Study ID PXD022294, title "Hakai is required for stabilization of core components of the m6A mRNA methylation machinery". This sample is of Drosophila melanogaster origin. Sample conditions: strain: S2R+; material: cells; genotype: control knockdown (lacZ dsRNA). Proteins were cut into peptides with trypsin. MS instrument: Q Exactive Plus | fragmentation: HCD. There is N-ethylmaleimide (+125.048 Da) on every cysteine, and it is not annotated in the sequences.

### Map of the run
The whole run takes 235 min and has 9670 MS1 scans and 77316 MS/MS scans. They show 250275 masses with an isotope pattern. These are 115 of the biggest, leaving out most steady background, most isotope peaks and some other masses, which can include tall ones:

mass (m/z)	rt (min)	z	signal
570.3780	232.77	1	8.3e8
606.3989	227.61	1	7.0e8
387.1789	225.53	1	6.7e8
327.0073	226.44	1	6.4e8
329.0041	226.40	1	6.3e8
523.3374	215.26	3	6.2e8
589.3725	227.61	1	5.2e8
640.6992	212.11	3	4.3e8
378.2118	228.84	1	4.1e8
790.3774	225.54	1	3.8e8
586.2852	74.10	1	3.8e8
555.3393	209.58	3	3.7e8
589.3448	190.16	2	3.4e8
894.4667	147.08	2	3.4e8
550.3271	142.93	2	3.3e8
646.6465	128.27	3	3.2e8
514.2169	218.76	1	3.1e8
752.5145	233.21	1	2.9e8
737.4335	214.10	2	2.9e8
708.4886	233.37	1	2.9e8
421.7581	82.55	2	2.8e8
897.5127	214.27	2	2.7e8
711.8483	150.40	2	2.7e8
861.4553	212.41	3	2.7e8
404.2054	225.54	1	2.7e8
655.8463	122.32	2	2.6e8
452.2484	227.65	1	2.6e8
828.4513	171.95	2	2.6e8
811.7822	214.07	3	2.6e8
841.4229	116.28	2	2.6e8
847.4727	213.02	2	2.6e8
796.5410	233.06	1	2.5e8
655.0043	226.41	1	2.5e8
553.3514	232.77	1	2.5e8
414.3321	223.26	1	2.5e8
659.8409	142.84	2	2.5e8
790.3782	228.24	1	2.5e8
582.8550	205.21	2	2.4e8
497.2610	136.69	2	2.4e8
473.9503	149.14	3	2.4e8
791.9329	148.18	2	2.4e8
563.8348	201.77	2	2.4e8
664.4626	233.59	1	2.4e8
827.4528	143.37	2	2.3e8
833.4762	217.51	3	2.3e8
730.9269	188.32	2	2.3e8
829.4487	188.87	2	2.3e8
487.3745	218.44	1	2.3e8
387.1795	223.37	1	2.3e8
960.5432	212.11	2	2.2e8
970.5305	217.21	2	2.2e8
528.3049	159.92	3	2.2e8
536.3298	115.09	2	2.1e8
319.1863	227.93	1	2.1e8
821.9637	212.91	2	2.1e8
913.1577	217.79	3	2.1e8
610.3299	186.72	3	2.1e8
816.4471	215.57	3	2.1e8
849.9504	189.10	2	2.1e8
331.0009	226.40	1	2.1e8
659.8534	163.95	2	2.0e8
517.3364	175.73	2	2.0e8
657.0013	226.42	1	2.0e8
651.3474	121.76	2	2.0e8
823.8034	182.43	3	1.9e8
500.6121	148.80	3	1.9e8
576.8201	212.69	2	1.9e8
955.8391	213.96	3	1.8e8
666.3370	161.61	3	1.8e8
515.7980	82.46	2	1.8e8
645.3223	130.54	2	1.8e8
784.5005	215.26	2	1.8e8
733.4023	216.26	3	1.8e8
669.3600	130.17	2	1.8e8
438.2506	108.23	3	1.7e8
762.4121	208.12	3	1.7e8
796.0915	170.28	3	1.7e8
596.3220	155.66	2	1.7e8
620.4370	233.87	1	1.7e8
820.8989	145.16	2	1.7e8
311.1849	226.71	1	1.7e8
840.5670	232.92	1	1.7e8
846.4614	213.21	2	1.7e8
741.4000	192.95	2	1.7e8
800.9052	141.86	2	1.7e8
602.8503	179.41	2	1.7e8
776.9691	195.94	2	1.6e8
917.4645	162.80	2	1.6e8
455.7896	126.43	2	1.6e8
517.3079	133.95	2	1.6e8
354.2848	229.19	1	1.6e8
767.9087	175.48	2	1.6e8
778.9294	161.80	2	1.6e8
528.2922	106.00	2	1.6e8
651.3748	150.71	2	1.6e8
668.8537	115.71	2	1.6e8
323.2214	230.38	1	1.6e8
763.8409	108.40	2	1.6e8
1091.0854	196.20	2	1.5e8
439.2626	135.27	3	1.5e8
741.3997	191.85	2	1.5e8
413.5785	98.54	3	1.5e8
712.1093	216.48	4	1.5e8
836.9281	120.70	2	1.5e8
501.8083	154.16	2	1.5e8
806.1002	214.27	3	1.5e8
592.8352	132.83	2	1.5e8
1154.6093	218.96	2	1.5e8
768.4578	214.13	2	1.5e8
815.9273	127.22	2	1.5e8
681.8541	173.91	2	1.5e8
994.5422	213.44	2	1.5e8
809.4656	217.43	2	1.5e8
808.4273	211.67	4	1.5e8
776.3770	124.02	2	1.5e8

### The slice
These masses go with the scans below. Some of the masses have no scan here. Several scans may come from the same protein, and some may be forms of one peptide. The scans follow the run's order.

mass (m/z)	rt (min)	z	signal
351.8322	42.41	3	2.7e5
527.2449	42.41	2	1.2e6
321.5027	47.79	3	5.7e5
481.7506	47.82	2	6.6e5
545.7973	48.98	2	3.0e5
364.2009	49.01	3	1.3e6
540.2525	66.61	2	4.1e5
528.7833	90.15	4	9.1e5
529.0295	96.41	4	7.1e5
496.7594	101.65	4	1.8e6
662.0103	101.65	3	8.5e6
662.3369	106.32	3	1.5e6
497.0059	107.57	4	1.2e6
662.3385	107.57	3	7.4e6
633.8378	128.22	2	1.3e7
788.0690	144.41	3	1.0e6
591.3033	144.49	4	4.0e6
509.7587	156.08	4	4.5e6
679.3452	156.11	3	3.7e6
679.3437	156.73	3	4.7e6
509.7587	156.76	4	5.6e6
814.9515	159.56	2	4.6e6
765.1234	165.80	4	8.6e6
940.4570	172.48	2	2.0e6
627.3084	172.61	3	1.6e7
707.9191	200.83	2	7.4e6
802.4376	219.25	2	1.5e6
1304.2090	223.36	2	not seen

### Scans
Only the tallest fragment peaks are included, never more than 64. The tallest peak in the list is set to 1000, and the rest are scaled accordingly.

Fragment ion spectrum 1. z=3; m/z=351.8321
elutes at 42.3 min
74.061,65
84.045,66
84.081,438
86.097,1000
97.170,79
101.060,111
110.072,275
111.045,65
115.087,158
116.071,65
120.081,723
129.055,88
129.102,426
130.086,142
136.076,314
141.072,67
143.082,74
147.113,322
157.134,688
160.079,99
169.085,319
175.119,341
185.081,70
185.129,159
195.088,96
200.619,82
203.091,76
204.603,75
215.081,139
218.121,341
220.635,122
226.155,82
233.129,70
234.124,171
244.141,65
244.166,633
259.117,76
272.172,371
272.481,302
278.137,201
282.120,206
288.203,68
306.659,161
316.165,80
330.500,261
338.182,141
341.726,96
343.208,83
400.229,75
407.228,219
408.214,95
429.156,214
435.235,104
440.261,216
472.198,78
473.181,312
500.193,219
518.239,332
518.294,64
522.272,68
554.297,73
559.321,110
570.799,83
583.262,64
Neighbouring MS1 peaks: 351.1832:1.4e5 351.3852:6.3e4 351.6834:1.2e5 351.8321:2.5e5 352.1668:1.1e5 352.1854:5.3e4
What it could be:
1) HGSM[+15.9949]AFYPK | very strong
Protein: Large ribosomal subunit protein uL3 (RpL3, O16797)
Fragment annotation:
74.061: y1^2+
84.081: imm K-17
110.072: imm H
120.081: imm F
129.102: y1-18
130.086: y1-17
136.076: imm Y
147.113: y1
195.088: b2
215.081: b4^2+
226.155: y2-18
244.166: y2
282.120: b3
330.500: precursor-64^3+
407.228: y3
429.156: b4
472.198: a5
500.193: b5
554.297: y4
583.262: b6-64

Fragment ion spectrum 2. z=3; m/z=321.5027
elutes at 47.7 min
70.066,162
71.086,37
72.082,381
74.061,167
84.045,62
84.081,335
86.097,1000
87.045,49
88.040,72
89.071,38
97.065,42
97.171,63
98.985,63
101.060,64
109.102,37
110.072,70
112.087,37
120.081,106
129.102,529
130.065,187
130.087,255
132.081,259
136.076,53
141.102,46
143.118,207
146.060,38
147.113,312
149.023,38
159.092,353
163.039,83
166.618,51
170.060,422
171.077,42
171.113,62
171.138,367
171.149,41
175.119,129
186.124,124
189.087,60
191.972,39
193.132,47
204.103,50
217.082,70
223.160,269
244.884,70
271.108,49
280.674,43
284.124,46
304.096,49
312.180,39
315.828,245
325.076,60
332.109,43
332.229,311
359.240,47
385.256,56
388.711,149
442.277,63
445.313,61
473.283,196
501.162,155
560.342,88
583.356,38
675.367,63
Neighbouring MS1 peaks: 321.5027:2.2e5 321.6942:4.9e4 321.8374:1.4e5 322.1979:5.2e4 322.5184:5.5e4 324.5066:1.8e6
What it could be:
1) WTDDLGKK | very strong
Protein: Large ribosomal subunit protein uL3 (RpL3, O16797)
Fragment annotation:
74.061: y1^2+
84.081: imm K-17
86.097: imm L/I
88.040: imm D
129.102: y1-18
130.087: y1-17
147.113: y1
159.092: imm W
166.618: y3^2+
223.160: y4^2+
280.674: y5^2+
315.828: precursor-17^3+
332.109: internal TDD
332.229: y3
388.711: y7^2+
445.313: y4
560.342: y5
675.367: y6

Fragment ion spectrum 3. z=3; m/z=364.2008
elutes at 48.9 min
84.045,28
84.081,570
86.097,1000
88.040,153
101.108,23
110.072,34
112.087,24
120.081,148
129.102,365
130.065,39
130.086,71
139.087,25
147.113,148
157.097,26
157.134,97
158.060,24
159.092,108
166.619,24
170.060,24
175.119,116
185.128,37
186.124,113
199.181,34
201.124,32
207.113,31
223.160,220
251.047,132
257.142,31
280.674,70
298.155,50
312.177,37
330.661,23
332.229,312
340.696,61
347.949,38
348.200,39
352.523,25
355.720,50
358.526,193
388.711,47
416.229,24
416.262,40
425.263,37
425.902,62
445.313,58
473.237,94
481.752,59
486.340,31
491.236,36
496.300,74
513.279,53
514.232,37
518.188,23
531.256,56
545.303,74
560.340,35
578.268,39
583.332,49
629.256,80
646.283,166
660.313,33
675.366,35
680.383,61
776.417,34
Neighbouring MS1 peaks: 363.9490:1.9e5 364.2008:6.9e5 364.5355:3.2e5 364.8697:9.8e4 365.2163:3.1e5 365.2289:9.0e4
Against scan 2, this peptide measures about 128.09 Da heavier. The peaks in common include that scan's y3, y3^2+, y4, y4^2+, y5, y5^2+, y6 and y7^2+.
What it could be:
1) KWTDDLGKK | very strong
Protein: Large ribosomal subunit protein uL3 (RpL3, O16797)
Fragment annotation:
84.081: imm K-17
86.097: imm L/I
88.040: imm D
101.108: a1
129.102: y1-18
130.086: y1-17
147.113: y1
159.092: imm W
166.619: y3^2+
186.124: internal GK
223.160: y4^2+
280.674: y5^2+
298.155: b2-17
332.229: y3
358.526: precursor-17^3+
388.711: y7^2+
416.229: b3
445.313: y4
473.237: y8-17^2+
481.752: y8^2+
514.232: b4-17
518.188: internal WTDD
531.256: b4
560.340: y5
629.256: b5-17
646.283: b5
675.366: y6
776.417: y7

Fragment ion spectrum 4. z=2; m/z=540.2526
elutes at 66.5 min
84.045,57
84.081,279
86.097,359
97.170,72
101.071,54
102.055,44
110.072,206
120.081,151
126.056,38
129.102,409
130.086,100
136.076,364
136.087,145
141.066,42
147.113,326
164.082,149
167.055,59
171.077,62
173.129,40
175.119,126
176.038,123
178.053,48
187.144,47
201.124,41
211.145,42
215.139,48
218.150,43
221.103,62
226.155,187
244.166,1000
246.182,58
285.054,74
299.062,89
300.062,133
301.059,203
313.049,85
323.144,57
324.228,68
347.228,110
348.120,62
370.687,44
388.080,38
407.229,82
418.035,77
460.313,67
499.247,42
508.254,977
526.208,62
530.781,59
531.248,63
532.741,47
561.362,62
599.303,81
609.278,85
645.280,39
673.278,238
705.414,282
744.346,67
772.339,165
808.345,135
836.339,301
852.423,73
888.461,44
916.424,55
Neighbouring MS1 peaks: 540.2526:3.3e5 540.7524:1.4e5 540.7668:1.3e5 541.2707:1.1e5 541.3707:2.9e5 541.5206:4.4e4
Relative to scan 1, this peptide measures about 26.02 Da heavier. Shared peaks include that scan's y1, y2 and y3. Moved by the same mass: scan 1's b2 to 221.103, b5 to 526.208.
What it could be:
1) [+26.0157]-HGSM[+15.9949]AFYPK | strong
Protein: Large ribosomal subunit protein uL3 (RpL3, O16797)
Fragment annotation:
84.081: imm K-17
110.072: imm H
120.081: imm F
129.102: y1-18
130.086: y1-17
136.076: imm Y
136.087: a1
147.113: y1
164.082: b1
221.103: b2
226.155: y2-18
244.166: y2
407.229: y3
508.254: precursor-64^2+
526.208: b5
531.248: precursor-18^2+
609.278: b6-64
645.280: a6
673.278: b6
772.339: b7-64
808.345: a7
836.339: b7
852.423: y8-64
916.424: y8

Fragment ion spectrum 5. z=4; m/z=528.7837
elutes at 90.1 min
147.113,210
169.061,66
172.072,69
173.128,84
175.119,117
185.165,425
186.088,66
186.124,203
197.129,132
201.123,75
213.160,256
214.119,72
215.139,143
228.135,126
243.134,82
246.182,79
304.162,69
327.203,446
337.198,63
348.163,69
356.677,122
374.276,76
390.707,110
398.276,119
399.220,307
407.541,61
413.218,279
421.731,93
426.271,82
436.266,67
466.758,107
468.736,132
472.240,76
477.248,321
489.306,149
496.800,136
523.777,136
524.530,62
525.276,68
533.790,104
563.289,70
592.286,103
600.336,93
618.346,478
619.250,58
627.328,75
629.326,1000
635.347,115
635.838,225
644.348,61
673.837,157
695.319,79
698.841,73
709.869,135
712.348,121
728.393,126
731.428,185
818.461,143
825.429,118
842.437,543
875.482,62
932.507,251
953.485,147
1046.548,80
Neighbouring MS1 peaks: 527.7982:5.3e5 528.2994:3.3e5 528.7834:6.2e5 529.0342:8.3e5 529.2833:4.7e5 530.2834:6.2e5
What it could be:
1) KAHVM[+15.9949]EIQLNGGSIEDKVK | very strong
Protein: Large ribosomal subunit protein uL3 (RpL3, O16797)
Fragment annotation:
147.113: y1
172.072: internal NG
173.128: internal SI-28
201.123: internal SI
215.139: internal EI-28
228.135: internal LN
243.134: internal EI
246.182: y2
337.198: b3
348.163: b6-17^2+
356.677: b6^2+
374.276: y3
413.218: b7^2+
436.266: b4
466.758: y9^2+
468.736: b8-17^2+
472.240: internal EDKV
477.248: b8^2+
489.306: y4
523.777: y10^2+
524.530: precursor-17^4+
525.276: b9-17^2+
533.790: b9^2+
600.336: y5-18
618.346: y5
635.347: y12-18^2+
635.838: y12-17^2+
644.348: y12^2+
695.319: b6-17
712.348: b6
731.428: y6
818.461: y7
825.429: b7
875.482: y8
932.507: y9
953.485: b8
1046.548: y10

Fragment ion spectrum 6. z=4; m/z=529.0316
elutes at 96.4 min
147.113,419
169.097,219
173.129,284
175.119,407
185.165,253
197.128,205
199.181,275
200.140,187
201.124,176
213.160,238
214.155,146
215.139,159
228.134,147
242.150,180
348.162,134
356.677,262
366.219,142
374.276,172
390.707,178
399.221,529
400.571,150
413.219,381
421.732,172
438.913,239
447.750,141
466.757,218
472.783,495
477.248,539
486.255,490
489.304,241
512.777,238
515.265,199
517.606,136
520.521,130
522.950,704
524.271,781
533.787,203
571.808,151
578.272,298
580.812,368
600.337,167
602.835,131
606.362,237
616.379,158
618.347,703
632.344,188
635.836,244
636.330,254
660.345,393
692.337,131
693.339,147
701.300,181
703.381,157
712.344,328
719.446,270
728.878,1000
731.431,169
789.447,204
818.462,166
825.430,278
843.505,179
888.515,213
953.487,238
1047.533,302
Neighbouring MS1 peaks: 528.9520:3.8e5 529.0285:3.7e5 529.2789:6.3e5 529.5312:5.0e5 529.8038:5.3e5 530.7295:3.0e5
Relative to scan 5, this peptide measures about 0.99 Da heavier. Shared peaks include scan 5's b9^2+, y1, y3, y4, y5, y6, y7 and y9^2+. Moved by the same mass, divided by the ion's charge: scan 5's y10 to 1047.533, y10^2+ to 524.271.
What it could be:
1) KAHVM[+15.9949]EIQLN[+0.9840]GGSIEDKVK | very strong
Protein: Large ribosomal subunit protein uL3 (RpL3, O16797)
Fragment annotation:
147.113: y1
173.129: internal SI-28
200.140: b2
201.124: internal SI
214.155: internal IQ-28
242.150: internal IQ
348.162: b6-17^2+
356.677: b6^2+
366.219: y6^2+
374.276: y3
413.219: b7^2+
466.757: y9^2+
477.248: b8^2+
486.255: internal IEDK
489.304: y4
515.265: y10-18^2+
524.271: y10^2+
533.787: b9^2+
571.808: y11-18^2+
580.812: y11^2+
600.337: y5-18
618.347: y5
635.836: y12-18^2+
636.330: y12-17^2+
712.344: b6
731.431: y6
818.462: y7
825.430: b7
953.487: b8
1047.533: y10

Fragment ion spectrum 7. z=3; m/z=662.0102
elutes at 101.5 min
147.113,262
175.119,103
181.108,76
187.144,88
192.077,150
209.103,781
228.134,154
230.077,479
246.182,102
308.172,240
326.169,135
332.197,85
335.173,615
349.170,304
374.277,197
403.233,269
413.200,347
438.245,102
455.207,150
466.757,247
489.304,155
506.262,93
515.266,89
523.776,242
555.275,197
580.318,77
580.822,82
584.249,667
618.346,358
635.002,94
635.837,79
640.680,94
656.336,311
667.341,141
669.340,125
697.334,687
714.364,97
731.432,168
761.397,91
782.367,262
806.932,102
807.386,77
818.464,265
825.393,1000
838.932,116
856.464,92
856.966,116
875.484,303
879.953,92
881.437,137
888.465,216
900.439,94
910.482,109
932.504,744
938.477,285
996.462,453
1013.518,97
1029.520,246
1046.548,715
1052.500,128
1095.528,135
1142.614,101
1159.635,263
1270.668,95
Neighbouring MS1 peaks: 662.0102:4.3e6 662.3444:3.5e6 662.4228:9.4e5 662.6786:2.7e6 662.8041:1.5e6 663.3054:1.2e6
Against scan 5, the neutral mass is about 128.10 Da lighter. The peaks in common include scan 5's y5, y6, y7, y8, y9, y9^2+, y10 and y10^2+. Moved by the same mass, divided by the ion's charge: that scan's b3 to 209.103 (b2 here), b4 to 308.172 (b3 here), b6 to 584.249 (b5 here), b7 to 697.334 (b6 here), b7^2+ to 349.170 (b6^2+ here).
What it could be:
1) AHVM[+15.9949]EIQLNGGSIEDKVK | very strong
Protein: Large ribosomal subunit protein uL3 (RpL3, O16797)
Fragment annotation:
147.113: y1
181.108: a2
209.103: b2
228.134: internal LN
246.182: y2
308.172: b3
349.170: b6^2+
374.277: y3
413.200: b7^2+
438.245: y8^2+
455.207: b4
466.757: y9^2+
489.304: y4
515.266: y10-17^2+
523.776: y10^2+
555.275: b10^2+
580.318: y11^2+
580.822: y11^2+ isotope
584.249: b5
618.346: y5
635.837: y12-17^2+
640.680: precursor-64^3+
656.336: precursor-17^3+
669.340: a6
697.334: b6
731.432: y6
761.397: b7-64
806.932: y15-64^2+
807.386: b7-18
818.464: y7
825.393: b7
838.932: y15^2+
856.464: y16-64^2+
856.966: y16-64^2+ isotope
875.484: y8
879.953: y16-17^2+
888.465: y16^2+
910.482: a8
932.504: y9
938.477: b8
1029.520: y10-17
1046.548: y10
1142.614: y11-17
1159.635: y11
1270.668: y12-17

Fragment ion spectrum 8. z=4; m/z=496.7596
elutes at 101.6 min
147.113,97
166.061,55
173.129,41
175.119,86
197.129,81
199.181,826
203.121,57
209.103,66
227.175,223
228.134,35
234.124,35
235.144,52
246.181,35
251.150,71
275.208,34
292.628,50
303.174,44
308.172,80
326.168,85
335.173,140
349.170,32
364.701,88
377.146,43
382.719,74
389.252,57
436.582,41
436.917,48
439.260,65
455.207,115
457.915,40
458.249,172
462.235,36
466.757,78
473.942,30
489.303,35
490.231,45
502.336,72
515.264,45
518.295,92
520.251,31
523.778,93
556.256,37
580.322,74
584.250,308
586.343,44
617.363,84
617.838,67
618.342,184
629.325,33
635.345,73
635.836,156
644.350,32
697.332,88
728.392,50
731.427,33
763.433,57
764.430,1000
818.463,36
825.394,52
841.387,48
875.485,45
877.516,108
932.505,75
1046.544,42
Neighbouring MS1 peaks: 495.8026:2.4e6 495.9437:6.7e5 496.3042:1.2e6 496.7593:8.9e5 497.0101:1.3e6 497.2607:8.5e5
The same neutral mass as scan 7, at another charge and at about the same time. The peaks in common include scan 7's y6, y7, y8, y9, y9^2+, y10, y10^2+ and y11^2+.
What it could be:
1) AHVM[+15.9949]EIQLNGGSIEDKVK | very strong
Protein: Large ribosomal subunit protein uL3 (RpL3, O16797)
Fragment annotation:
147.113: y1
209.103: b2
246.181: y2
292.628: b5^2+
308.172: b3
349.170: b6^2+
455.207: b4
466.757: y9^2+
489.303: y4
515.264: y10-17^2+
520.251: b5-64
523.778: y10^2+
556.256: a5
580.322: y11^2+
584.250: b5
618.342: y5
635.345: y12-18^2+
635.836: y12-17^2+
644.350: y12^2+
697.332: b6
731.427: y6
818.463: y7
825.394: b7
875.485: y8
932.505: y9
1046.544: y10

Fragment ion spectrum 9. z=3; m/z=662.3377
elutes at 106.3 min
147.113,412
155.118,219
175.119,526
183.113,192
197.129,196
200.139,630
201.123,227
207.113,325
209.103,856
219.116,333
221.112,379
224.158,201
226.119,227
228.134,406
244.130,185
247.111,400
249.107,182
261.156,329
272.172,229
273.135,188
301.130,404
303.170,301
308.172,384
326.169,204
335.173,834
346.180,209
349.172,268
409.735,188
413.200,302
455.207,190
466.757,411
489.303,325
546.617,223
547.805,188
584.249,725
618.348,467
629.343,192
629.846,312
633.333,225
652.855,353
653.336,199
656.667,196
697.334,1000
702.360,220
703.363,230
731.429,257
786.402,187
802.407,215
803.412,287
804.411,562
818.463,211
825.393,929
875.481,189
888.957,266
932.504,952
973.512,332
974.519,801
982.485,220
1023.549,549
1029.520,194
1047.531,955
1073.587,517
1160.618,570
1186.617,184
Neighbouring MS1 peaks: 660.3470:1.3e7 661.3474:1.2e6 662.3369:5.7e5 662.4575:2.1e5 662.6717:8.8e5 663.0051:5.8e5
Against scan 8, the neutral mass is about 0.98 Da heavier. The peaks in common include scan 8's y1, y4, y5, y6, y7, y8, y9 and y9^2+. Shifted by that mass: scan 8's y10 to 1047.531.
What it could be:
1) AHVM[+15.9949]EIQLN[+0.9840]GGSIEDKVK | very strong
Protein: Large ribosomal subunit protein uL3 (RpL3, O16797)
Fragment annotation:
147.113: y1
183.113: internal SI-18
201.123: internal SI
209.103: b2
219.116: internal VM[+15.9949]-28
244.130: internal DK
247.111: internal VM[+15.9949]
308.172: b3
349.172: b6^2+
409.735: y7^2+
413.200: b7^2+
455.207: b4
466.757: y9^2+
489.303: y4
584.249: b5
618.348: y5
633.333: b6-64
656.667: precursor-17^3+
697.334: b6
731.429: y6
818.463: y7
825.393: b7
875.481: y8
888.957: y16^2+
932.504: y9
1029.520: y10-18
1047.531: y10
1160.618: y11

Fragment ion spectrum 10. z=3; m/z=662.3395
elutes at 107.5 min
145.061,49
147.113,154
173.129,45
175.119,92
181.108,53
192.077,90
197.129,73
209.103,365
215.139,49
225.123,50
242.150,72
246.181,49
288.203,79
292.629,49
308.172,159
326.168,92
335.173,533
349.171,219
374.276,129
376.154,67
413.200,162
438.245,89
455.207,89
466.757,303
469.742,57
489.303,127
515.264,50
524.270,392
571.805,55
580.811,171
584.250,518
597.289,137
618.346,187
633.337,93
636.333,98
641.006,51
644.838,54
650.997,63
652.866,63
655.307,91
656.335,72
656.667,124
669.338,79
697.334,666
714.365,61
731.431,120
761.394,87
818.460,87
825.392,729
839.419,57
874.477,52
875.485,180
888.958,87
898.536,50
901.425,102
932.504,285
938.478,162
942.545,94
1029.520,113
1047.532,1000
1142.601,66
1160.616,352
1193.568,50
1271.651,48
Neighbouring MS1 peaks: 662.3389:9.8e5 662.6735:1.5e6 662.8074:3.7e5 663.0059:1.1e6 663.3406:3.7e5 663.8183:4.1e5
Same precursor as scan 9. The peaks in common include that scan's y6, y7, y8, y9, y9^2+, y10, y11 and y16^2+.
What it could be:
1) AHVM[+15.9949]EIQLN[+0.9840]GGSIEDKVK | very strong
Protein: Large ribosomal subunit protein uL3 (RpL3, O16797)
Fragment annotation:
145.061: internal GS
147.113: y1
181.108: a2
209.103: b2
242.150: internal IQ
246.181: y2
292.629: b5^2+
308.172: b3
349.171: b6^2+
374.276: y3
376.154: internal VM[+15.9949]E
413.200: b7^2+
438.245: y8^2+
455.207: b4
466.757: y9^2+
469.742: b8^2+
489.303: y4
515.264: y10-18^2+
524.270: y10^2+
571.805: y11-18^2+
580.811: y11^2+
584.250: b5
618.346: y5
633.337: b6-64
636.333: y12-17^2+
641.006: precursor-64^3+
644.838: y12^2+
656.335: precursor-18^3+
656.667: precursor-17^3+
669.338: a6
697.334: b6
731.431: y6
761.394: b7-64
818.460: y7
825.392: b7
839.419: y15^2+
874.477: b8-64
875.485: y8
888.958: y16^2+
932.504: y9
938.478: b8
1029.520: y10-18
1047.532: y10
1142.601: y11-18
1160.616: y11
1271.651: y12-17

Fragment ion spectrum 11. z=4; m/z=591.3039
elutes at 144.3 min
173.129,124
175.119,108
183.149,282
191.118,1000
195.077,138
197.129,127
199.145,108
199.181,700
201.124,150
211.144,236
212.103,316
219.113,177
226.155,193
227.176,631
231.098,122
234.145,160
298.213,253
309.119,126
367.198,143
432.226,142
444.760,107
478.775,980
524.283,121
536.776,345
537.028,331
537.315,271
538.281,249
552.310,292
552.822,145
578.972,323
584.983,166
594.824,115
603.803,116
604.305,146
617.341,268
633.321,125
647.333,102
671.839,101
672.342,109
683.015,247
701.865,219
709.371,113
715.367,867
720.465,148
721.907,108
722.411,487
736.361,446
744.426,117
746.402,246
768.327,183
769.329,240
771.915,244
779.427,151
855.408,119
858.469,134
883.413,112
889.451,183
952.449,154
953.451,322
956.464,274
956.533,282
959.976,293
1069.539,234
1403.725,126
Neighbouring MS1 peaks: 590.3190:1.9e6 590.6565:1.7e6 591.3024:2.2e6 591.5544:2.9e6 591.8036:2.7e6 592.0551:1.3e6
What it could be:
1) AFPKDDASKPVHLTCFIGYK | strong
Protein: Large ribosomal subunit protein uL3 (RpL3, O16797)
Fragment annotation:
191.118: a2
219.113: b2
367.198: y3
536.776: y18^4+
537.028: y18^4+ isotope
603.803: y9^2+
604.305: y9^2+ isotope
647.333: b12^2+
683.015: y17^3+
701.865: y11^2+
715.367: y18^3+
855.408: y6
956.464: y7
959.976: y16^2+
1069.539: y8

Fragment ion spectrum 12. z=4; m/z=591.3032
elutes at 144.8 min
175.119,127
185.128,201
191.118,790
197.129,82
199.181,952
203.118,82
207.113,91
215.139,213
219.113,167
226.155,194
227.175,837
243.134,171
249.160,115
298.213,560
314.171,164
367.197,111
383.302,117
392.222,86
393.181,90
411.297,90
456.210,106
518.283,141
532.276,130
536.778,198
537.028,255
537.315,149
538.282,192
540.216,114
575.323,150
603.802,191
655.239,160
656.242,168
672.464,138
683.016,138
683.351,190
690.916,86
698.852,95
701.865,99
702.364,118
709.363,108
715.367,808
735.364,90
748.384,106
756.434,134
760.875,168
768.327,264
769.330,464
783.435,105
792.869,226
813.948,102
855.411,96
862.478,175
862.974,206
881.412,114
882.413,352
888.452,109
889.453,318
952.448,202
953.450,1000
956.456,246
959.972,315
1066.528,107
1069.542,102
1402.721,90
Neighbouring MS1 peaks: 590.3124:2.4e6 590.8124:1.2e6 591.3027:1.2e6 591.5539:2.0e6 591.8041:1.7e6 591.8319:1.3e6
Same precursor as scan 11 and at about the same time. Recurring here: scan 11's y7, y8, y9^2+, y11^2+, y16^2+, y17^3+, y18^3+ and y18^4+.
What it could be:
1) AFPKDDASKPVHLTCFIGYK | strong
Protein: Large ribosomal subunit protein uL3 (RpL3, O16797)
Fragment annotation:
191.118: a2
219.113: b2
367.197: y3
456.210: internal PKDD
536.778: y18^4+
537.028: y18^4+ isotope
603.802: y9^2+
683.016: y17^3+
683.351: y17^3+ isotope
701.865: y11^2+
702.364: y11^2+ isotope
715.367: y18^3+
855.411: y6
956.456: y7
959.972: y16^2+
1069.542: y8
1402.721: y11

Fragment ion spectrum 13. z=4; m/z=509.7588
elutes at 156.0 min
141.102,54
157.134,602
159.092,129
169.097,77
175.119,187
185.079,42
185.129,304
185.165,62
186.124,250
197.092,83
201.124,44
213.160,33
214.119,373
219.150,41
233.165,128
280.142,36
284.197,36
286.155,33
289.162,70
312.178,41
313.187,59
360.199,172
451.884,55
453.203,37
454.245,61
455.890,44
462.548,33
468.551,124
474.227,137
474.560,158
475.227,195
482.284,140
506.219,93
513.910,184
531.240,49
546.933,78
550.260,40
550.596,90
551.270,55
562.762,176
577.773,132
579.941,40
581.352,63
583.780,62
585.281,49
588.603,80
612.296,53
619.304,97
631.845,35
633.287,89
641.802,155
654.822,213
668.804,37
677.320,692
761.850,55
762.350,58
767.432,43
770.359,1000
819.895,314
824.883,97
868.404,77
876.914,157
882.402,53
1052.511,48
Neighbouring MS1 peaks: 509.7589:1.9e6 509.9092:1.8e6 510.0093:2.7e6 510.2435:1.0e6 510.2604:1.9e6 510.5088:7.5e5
What it could be:
1) ALVNVWAQHLSEECRR | very strong
Protein: Large ribosomal subunit protein uL3 (RpL3, O16797)
Fragment annotation:
157.134: a2
159.092: imm W
175.119: y1
185.129: b2
185.165: internal LV-28
186.124: internal VN-28
201.124: internal LS
213.160: internal LV
214.119: internal VN
280.142: y3^2+
284.197: b3
286.155: internal VW
313.187: internal VNV
451.884: y10^3+
513.910: y11^3+
546.933: y12^3+
577.773: y8^2+
633.287: y9-17^2+
641.802: y9^2+
668.804: y10-17^2+
677.320: y10^2+
761.850: y11-17^2+
762.350: y11-17^2+ isotope
770.359: y11^2+
819.895: y12^2+
868.404: y13-17^2+
876.914: y13^2+

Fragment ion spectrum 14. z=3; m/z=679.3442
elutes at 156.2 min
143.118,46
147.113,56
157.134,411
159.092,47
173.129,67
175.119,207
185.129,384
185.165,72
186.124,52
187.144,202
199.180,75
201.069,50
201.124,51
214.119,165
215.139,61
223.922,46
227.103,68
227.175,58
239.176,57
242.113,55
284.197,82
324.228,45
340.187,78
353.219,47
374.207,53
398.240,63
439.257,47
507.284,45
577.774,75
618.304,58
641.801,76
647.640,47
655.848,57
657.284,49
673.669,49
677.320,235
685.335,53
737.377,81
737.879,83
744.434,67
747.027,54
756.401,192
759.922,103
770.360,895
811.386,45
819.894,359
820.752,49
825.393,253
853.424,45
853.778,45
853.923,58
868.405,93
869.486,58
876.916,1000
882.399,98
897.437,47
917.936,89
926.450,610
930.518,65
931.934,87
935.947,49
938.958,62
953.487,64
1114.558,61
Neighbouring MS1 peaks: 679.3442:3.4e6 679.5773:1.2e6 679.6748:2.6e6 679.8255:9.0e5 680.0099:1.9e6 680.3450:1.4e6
Same neutral mass as scan 13, at another charge and at about the same time. Shared peaks include scan 13's b3, y1, y8^2+, y9^2+, y10^2+, y11^2+, y12^2+ and y13^2+.
What it could be:
1) ALVNVWAQHLSEECRR | very strong
Protein: Large ribosomal subunit protein uL3 (RpL3, O16797)
Fragment annotation:
157.134: a2
159.092: imm W
173.129: internal LS-28
175.119: y1
185.129: b2
186.124: internal VN-28
201.124: internal LS
214.119: internal VN
284.197: b3
398.240: b4
577.774: y8^2+
641.801: y9^2+
673.669: precursor-17^3+
677.320: y10^2+
770.360: y11^2+
811.386: y12-17^2+
819.894: y12^2+
868.405: y13-17^2+
876.916: y13^2+
917.936: y14-17^2+
926.450: y14^2+

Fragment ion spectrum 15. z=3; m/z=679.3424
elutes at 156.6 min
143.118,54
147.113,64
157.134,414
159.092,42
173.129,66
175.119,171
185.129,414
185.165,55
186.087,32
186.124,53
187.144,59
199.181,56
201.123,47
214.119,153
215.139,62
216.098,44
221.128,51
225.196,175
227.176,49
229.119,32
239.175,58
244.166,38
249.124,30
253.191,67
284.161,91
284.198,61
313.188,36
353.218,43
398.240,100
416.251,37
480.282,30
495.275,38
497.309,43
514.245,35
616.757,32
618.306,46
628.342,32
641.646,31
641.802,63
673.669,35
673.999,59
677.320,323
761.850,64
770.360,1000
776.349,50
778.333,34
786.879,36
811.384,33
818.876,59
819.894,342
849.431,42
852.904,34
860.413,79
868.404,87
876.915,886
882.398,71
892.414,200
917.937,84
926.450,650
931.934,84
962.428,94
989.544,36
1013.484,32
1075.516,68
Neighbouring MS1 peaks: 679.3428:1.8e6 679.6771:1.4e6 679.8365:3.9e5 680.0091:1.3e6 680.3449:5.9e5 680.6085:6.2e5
Same neutral mass as scan 13, in a different charge state. Shared peaks include that scan's b2, b3, y1, y9^2+, y10^2+, y11^2+, y12^2+ and y13^2+.
What it could be:
1) ALVNVWAQHLSEECRR | strong
Protein: Large ribosomal subunit protein uL3 (RpL3, O16797)
Fragment annotation:
157.134: a2
159.092: imm W
173.129: internal LS-28
175.119: y1
185.129: b2
186.124: internal VN-28
201.123: internal LS
214.119: internal VN
284.198: b3
313.188: internal VNV
398.240: b4
480.282: b5-17
497.309: b5
641.802: y9^2+
673.669: precursor-17^3+
673.999: precursor-17^3+ isotope
677.320: y10^2+
761.850: y11-17^2+
770.360: y11^2+
811.384: y12-17^2+
819.894: y12^2+
868.404: y13-17^2+
876.915: y13^2+
917.937: y14-17^2+
926.450: y14^2+

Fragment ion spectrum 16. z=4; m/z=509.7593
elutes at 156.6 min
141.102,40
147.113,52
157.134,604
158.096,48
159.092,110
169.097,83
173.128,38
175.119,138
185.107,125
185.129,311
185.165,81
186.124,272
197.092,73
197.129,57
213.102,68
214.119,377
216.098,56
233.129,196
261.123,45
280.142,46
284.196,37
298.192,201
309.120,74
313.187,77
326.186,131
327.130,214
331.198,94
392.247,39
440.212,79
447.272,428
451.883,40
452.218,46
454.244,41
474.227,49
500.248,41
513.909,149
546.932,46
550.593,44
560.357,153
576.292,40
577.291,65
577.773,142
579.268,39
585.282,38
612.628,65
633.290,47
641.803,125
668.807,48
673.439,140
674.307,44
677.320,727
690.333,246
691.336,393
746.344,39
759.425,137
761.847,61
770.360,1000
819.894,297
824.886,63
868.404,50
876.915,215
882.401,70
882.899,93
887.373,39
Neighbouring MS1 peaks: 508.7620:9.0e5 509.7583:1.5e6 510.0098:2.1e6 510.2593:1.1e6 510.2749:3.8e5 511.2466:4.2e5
Same precursor as scan 13. The peaks in common include that scan's y9^2+, y10^2+, y10^3+, y11^2+, y11^3+, y12^2+, y12^3+ and y13^2+.
What it could be:
1) ALVNVWAQHLSEECRR | very strong
Protein: Large ribosomal subunit protein uL3 (RpL3, O16797)
Fragment annotation:
157.134: a2
159.092: imm W
175.119: y1
185.129: b2
186.124: internal VN-28
214.119: internal VN
280.142: y3^2+
284.196: b3
313.187: internal VNV
451.883: y10^3+
452.218: y10^3+ isotope
513.909: y11^3+
546.932: y12^3+
577.773: y8^2+
633.290: y9-17^2+
641.803: y9^2+
668.807: y10-17^2+
677.320: y10^2+
761.847: y11-17^2+
770.360: y11^2+
819.894: y12^2+
868.404: y13-17^2+
876.915: y13^2+
887.373: y6-17

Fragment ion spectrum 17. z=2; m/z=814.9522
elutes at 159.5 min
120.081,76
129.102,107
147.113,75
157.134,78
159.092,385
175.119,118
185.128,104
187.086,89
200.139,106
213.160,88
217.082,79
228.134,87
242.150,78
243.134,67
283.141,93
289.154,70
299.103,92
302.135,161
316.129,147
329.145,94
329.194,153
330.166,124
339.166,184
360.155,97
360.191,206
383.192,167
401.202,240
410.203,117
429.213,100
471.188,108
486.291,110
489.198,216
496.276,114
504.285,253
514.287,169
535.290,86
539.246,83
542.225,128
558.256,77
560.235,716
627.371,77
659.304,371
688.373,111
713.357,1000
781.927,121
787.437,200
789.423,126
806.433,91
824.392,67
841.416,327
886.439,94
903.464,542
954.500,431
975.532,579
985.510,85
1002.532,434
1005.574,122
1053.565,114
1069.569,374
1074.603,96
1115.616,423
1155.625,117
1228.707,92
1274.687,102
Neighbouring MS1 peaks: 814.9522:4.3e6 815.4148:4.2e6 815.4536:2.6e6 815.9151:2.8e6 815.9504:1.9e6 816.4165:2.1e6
What it could be:
1) ALSEILVNTANSAVAR | very strong
Protein: Importin subunit beta (Fs(2)Ket, O18388)
Fragment annotation:
157.134: a2
175.119: y1
185.128: b2
242.150: internal AVA
330.166: internal LSE
383.192: b4-18
401.202: b4
486.291: a5
496.276: b5-18
514.287: b5
627.371: b6
688.373: y7
789.423: y8
806.433: precursor-17^2+
886.439: y9-17
903.464: y9
985.510: y10-17
1002.532: y10
1115.616: y11
1228.707: y12

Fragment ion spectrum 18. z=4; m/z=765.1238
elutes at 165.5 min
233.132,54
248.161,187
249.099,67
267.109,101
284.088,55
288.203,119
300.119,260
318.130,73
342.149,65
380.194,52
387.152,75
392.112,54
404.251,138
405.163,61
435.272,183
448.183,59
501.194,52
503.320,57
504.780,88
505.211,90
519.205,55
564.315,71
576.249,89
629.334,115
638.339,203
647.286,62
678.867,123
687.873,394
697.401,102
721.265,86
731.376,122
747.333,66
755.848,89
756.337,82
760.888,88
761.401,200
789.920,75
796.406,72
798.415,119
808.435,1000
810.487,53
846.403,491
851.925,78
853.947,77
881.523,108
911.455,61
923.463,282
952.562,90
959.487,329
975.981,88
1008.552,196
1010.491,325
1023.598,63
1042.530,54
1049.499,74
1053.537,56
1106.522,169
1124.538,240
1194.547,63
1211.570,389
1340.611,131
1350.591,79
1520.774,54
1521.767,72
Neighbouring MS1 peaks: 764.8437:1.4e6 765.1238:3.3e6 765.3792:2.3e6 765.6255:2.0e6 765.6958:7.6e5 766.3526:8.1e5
What it could be:
1) EHLEKPIQVSNVFGQDEM[+15.9949]IDCVGVTK with an M+1 precursor | very strong
Protein: Large ribosomal subunit protein uL3 (RpL3, O16797)
Fragment annotation:
248.161: y2
249.099: b2-18
267.109: b2
380.194: b3
392.112: internal DEM[+15.9949]
404.251: y4
448.183: internal FGQD
503.320: y5
629.334: b11-18^2+
638.339: b11^2+
678.867: b12-18^2+
687.873: b12^2+
731.376: y6
761.401: b13^2+
789.920: b14^2+
846.403: y7
853.947: b15^2+
911.455: b16^2+
959.487: y8
975.981: b17^2+
1042.530: y9-64
1049.499: b18^2+
1106.522: y9
1350.591: y11

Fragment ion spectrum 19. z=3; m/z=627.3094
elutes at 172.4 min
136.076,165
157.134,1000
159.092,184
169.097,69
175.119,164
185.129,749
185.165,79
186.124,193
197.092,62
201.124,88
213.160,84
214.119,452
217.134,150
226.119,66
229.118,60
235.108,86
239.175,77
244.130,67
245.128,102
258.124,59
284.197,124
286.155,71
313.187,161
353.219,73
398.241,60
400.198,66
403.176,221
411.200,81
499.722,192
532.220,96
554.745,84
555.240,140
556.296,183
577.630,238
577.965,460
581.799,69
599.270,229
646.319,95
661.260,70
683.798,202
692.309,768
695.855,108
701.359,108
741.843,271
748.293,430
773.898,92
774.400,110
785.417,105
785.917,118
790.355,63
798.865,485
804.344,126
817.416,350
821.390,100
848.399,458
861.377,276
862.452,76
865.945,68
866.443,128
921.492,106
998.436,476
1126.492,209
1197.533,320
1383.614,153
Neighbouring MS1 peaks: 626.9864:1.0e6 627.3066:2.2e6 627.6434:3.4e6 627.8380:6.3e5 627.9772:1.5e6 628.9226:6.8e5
Compared with scan 15, this peptide measures about 156.10 Da lighter. Recurring here: that scan's b2, b3, b4 and y1. Shifted by that mass, divided by the ion's charge: that scan's y10^2+ to 599.270 (y9^2+ here), y11^2+ to 692.309 (y10^2+ here), y12^2+ to 741.843 (y11^2+ here), y13^2+ to 798.865 (y12^2+ here), y14^2+ to 848.399 (y13^2+ here).
What it could be:
1) ALVNVWAQHLSEECR | very strong
Protein: Large ribosomal subunit protein uL3 (RpL3, O16797)
Fragment annotation:
157.134: a2
159.092: imm W
175.119: y1
185.129: b2
185.165: internal LV-28
186.124: internal VN-28
201.124: internal LS
213.160: internal LV
214.119: internal VN
258.124: internal WA
284.197: b3
286.155: internal VW
313.187: internal VNV
398.241: b4
400.198: internal NVW
403.176: y2
499.722: y7^2+
532.220: y3
554.745: y8-18^2+
555.240: y8-17^2+
599.270: y9^2+
661.260: y4
683.798: y10-17^2+
692.309: y10^2+
741.843: y11^2+
748.293: y5
790.355: y12-17^2+
798.865: y12^2+
848.399: y13^2+
861.377: y6
998.436: y7
1126.492: y8
1197.533: y9
1383.614: y10

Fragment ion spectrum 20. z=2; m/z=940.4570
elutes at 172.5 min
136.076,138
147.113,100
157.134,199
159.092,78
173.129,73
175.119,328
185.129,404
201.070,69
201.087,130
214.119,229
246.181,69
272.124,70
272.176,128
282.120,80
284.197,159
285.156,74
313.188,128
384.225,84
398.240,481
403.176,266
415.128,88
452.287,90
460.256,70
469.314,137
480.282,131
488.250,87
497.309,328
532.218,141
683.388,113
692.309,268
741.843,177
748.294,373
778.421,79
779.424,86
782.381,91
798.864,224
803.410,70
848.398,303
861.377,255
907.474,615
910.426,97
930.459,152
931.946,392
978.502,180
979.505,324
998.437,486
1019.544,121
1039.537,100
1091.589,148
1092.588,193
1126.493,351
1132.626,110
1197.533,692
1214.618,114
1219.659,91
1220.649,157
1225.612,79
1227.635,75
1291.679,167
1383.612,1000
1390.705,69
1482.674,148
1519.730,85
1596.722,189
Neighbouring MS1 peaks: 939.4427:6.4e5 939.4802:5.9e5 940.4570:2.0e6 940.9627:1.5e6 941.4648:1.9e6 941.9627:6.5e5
The same neutral mass as scan 19, in a different charge state and at about the same time. Recurring here: that scan's y7, y8, y9, y10, y10^2+, y11^2+, y12^2+ and y13^2+.
What it could be:
1) ALVNVWAQHLSEECR | very strong
Protein: Large ribosomal subunit protein uL3 (RpL3, O16797)
Fragment annotation:
157.134: a2
159.092: imm W
175.119: y1
185.129: b2
214.119: internal VN
284.197: b3
313.188: internal VNV
398.240: b4
403.176: y2
469.314: a5
480.282: b5-17
497.309: b5
532.218: y3
683.388: b6
692.309: y10^2+
741.843: y11^2+
748.294: y5
798.864: y12^2+
848.398: y13^2+
861.377: y6
931.946: precursor-17^2+
998.437: y7
1019.544: b9
1126.493: y8
1132.626: b10
1197.533: y9
1219.659: b11
1383.612: y10
1482.674: y11
1596.722: y12
Likely interfering peptide: AEASCAQLAELNNYVR, charge 2, m/z 938.95; its peaks: b2 201.087, b3 272.124, y6 778.421, y8 978.502, y9 1091.589

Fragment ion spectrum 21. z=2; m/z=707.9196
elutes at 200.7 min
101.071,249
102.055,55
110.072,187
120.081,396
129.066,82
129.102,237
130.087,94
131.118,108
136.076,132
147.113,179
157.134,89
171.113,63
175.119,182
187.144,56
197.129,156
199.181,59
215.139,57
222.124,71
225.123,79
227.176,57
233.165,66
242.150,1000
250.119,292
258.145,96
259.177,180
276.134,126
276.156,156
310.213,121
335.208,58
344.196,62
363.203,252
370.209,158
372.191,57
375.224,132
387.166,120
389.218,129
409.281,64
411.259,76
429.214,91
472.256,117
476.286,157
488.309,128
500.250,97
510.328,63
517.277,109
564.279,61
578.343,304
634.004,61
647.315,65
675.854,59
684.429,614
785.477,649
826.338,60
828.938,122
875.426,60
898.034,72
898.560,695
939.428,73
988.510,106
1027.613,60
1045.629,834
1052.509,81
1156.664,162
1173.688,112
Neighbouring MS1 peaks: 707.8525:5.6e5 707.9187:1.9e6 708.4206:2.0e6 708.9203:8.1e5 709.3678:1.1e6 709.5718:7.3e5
What it could be:
1) GALQFLTPVLVEK | very strong
Protein: Importin subunit beta (Fs(2)Ket, O18388)
Fragment annotation:
101.071: a2
102.055: imm E
120.081: imm F
129.066: b2
129.102: y1-18
130.087: y1-17
147.113: y1
187.144: internal LT-28
197.129: internal PV
215.139: internal LT
242.150: b3
258.145: y2-18
276.134: internal QF
276.156: y2
310.213: internal PVL
370.209: b4
375.224: y3
389.218: internal LQF
409.281: internal PVLV
411.259: internal LTPV
488.309: y4
500.250: b5-17
517.277: b5
578.343: y10-18^2+
684.429: y6
785.477: y7
898.560: y8
1027.613: y9-18
1045.629: y9
1156.664: y10-17
1173.688: y10

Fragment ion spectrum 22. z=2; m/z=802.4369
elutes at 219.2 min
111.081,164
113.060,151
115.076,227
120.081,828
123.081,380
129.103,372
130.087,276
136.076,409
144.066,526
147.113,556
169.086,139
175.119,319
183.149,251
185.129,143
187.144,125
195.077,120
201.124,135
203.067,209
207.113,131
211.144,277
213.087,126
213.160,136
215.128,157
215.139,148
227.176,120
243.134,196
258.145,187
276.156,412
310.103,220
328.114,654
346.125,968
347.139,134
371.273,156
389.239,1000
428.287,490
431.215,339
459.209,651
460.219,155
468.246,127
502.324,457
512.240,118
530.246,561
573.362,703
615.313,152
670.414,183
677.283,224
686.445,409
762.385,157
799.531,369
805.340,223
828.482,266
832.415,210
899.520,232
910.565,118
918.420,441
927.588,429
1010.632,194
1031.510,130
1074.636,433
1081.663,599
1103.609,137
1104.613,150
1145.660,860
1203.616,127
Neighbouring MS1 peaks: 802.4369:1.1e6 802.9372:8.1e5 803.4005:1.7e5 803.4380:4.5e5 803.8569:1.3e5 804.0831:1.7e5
What it could be:
1) [+42.0106]-TSDIAM[+15.9949]QLIAILEK | very strong
Protein: Importin subunit beta (Fs(2)Ket, O18388)
Fragment annotation:
129.103: y1-18
130.087: y1-17
144.066: b1
147.113: y1
185.129: internal IA
203.067: internal SD
213.087: b2-18
215.139: internal LE-28
227.176: internal LI
243.134: internal LE
258.145: y2-18
276.156: y2
328.114: b3-18
346.125: b3
347.139: internal AM[+15.9949]Q
389.239: y3
431.215: a4
459.209: b4
502.324: y4
512.240: b5-18
530.246: b5
573.362: y5
677.283: b6
686.445: y6
799.531: y7
805.340: b7
910.565: y8-17
918.420: b8
927.588: y8
1010.632: y9-64
1031.510: b9
1081.663: y10-64
1145.660: y10

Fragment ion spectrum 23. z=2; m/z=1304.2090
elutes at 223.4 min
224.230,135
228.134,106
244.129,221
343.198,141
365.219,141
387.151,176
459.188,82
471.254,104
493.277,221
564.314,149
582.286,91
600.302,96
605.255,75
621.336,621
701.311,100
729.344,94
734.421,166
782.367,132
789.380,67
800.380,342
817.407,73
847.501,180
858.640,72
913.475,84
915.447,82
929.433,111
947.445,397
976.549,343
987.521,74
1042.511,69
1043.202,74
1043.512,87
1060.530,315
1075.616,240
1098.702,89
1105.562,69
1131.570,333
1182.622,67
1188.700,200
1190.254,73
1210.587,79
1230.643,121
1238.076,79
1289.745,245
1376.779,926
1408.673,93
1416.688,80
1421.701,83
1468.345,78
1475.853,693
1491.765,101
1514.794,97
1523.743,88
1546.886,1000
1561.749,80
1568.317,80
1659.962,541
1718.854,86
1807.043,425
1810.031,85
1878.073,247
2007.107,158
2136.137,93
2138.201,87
What it could be:
1) SGVVQEEAFLAVSTLVELLGAQFAK with an M+1 precursor | very strong
Protein: Importin subunit beta (Fs(2)Ket, O18388)
Fragment annotation:
228.134: internal VQ
244.129: b3
343.198: b4
365.219: y3
387.151: internal QEE
471.254: b5
493.277: y4
564.314: y5
582.286: b6-18
600.302: b6
621.336: y6
729.344: b7
734.421: y7
782.367: b8-18
800.380: b8
847.501: y8
929.433: b9-18
947.445: b9
976.549: y9
1042.511: b10-18
1043.512: b10-17
1060.530: b10
1075.616: y10
1131.570: b11
1188.700: y11
1230.643: b12
1289.745: y12
1376.779: y13
1475.853: y14
1546.886: y15
1659.962: y16
1807.043: y17
1878.073: y18
2007.107: y19

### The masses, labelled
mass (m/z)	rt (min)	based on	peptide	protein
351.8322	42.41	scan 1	HGSM[+15.9949]AFYPK	RpL3
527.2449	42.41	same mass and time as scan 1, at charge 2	HGSM[+15.9949]AFYPK	RpL3
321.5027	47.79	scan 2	WTDDLGKK	RpL3
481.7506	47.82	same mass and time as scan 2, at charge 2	WTDDLGKK	RpL3
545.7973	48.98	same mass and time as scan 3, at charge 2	KWTDDLGKK	RpL3
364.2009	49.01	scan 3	KWTDDLGKK	RpL3
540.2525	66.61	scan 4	[+26.0157]-HGSM[+15.9949]AFYPK	RpL3
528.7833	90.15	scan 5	KAHVM[+15.9949]EIQLNGGSIEDKVK	RpL3
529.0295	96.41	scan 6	KAHVM[+15.9949]EIQLN[+0.9840]GGSIEDKVK	RpL3
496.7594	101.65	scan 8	AHVM[+15.9949]EIQLNGGSIEDKVK	RpL3
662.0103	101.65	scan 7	AHVM[+15.9949]EIQLNGGSIEDKVK	RpL3
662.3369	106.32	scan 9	AHVM[+15.9949]EIQLN[+0.9840]GGSIEDKVK	RpL3
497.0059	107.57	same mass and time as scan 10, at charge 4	AHVM[+15.9949]EIQLN[+0.9840]GGSIEDKVK	RpL3
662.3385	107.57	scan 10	AHVM[+15.9949]EIQLN[+0.9840]GGSIEDKVK	RpL3
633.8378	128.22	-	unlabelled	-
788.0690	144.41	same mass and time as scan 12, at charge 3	AFPKDDASKPVHLTCFIGYK	RpL3
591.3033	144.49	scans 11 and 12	AFPKDDASKPVHLTCFIGYK	RpL3
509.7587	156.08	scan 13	ALVNVWAQHLSEECRR	RpL3
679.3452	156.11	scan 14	ALVNVWAQHLSEECRR	RpL3
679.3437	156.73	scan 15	ALVNVWAQHLSEECRR	RpL3
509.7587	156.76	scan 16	ALVNVWAQHLSEECRR	RpL3
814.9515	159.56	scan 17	ALSEILVNTANSAVAR	Fs(2)Ket
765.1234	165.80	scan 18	EHLEKPIQVSNVFGQDEM[+15.9949]IDCVGVTK with an M+1 precursor	RpL3
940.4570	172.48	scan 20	ALVNVWAQHLSEECR	RpL3
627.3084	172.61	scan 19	ALVNVWAQHLSEECR	RpL3
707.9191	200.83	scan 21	GALQFLTPVLVEK	Fs(2)Ket
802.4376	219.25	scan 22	[+42.0106]-TSDIAM[+15.9949]QLIAILEK	Fs(2)Ket
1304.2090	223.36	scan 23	SGVVQEEAFLAVSTLVELLGAQFAK with an M+1 precursor	Fs(2)Ket

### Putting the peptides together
- Scans 1, 2, 3, 4, 5, 6, 7, 8, 9, 10, 11, 12, 13, 14, 15, 16, 18, 19 and 20: 9 peptides of Large ribosomal subunit protein uL3 (RpL3, O16797). These scans cover residues 11-19, 31-50, 101-116, 136-144, 177-195 and 199-224 of its 416 residues.
- Scans 17, 21, 22 and 23: 4 peptides of Importin subunit beta (Fs(2)Ket, O18388). These scans cover residues 2-15, 45-60, 323-335 and 627-651 of its 884 residues.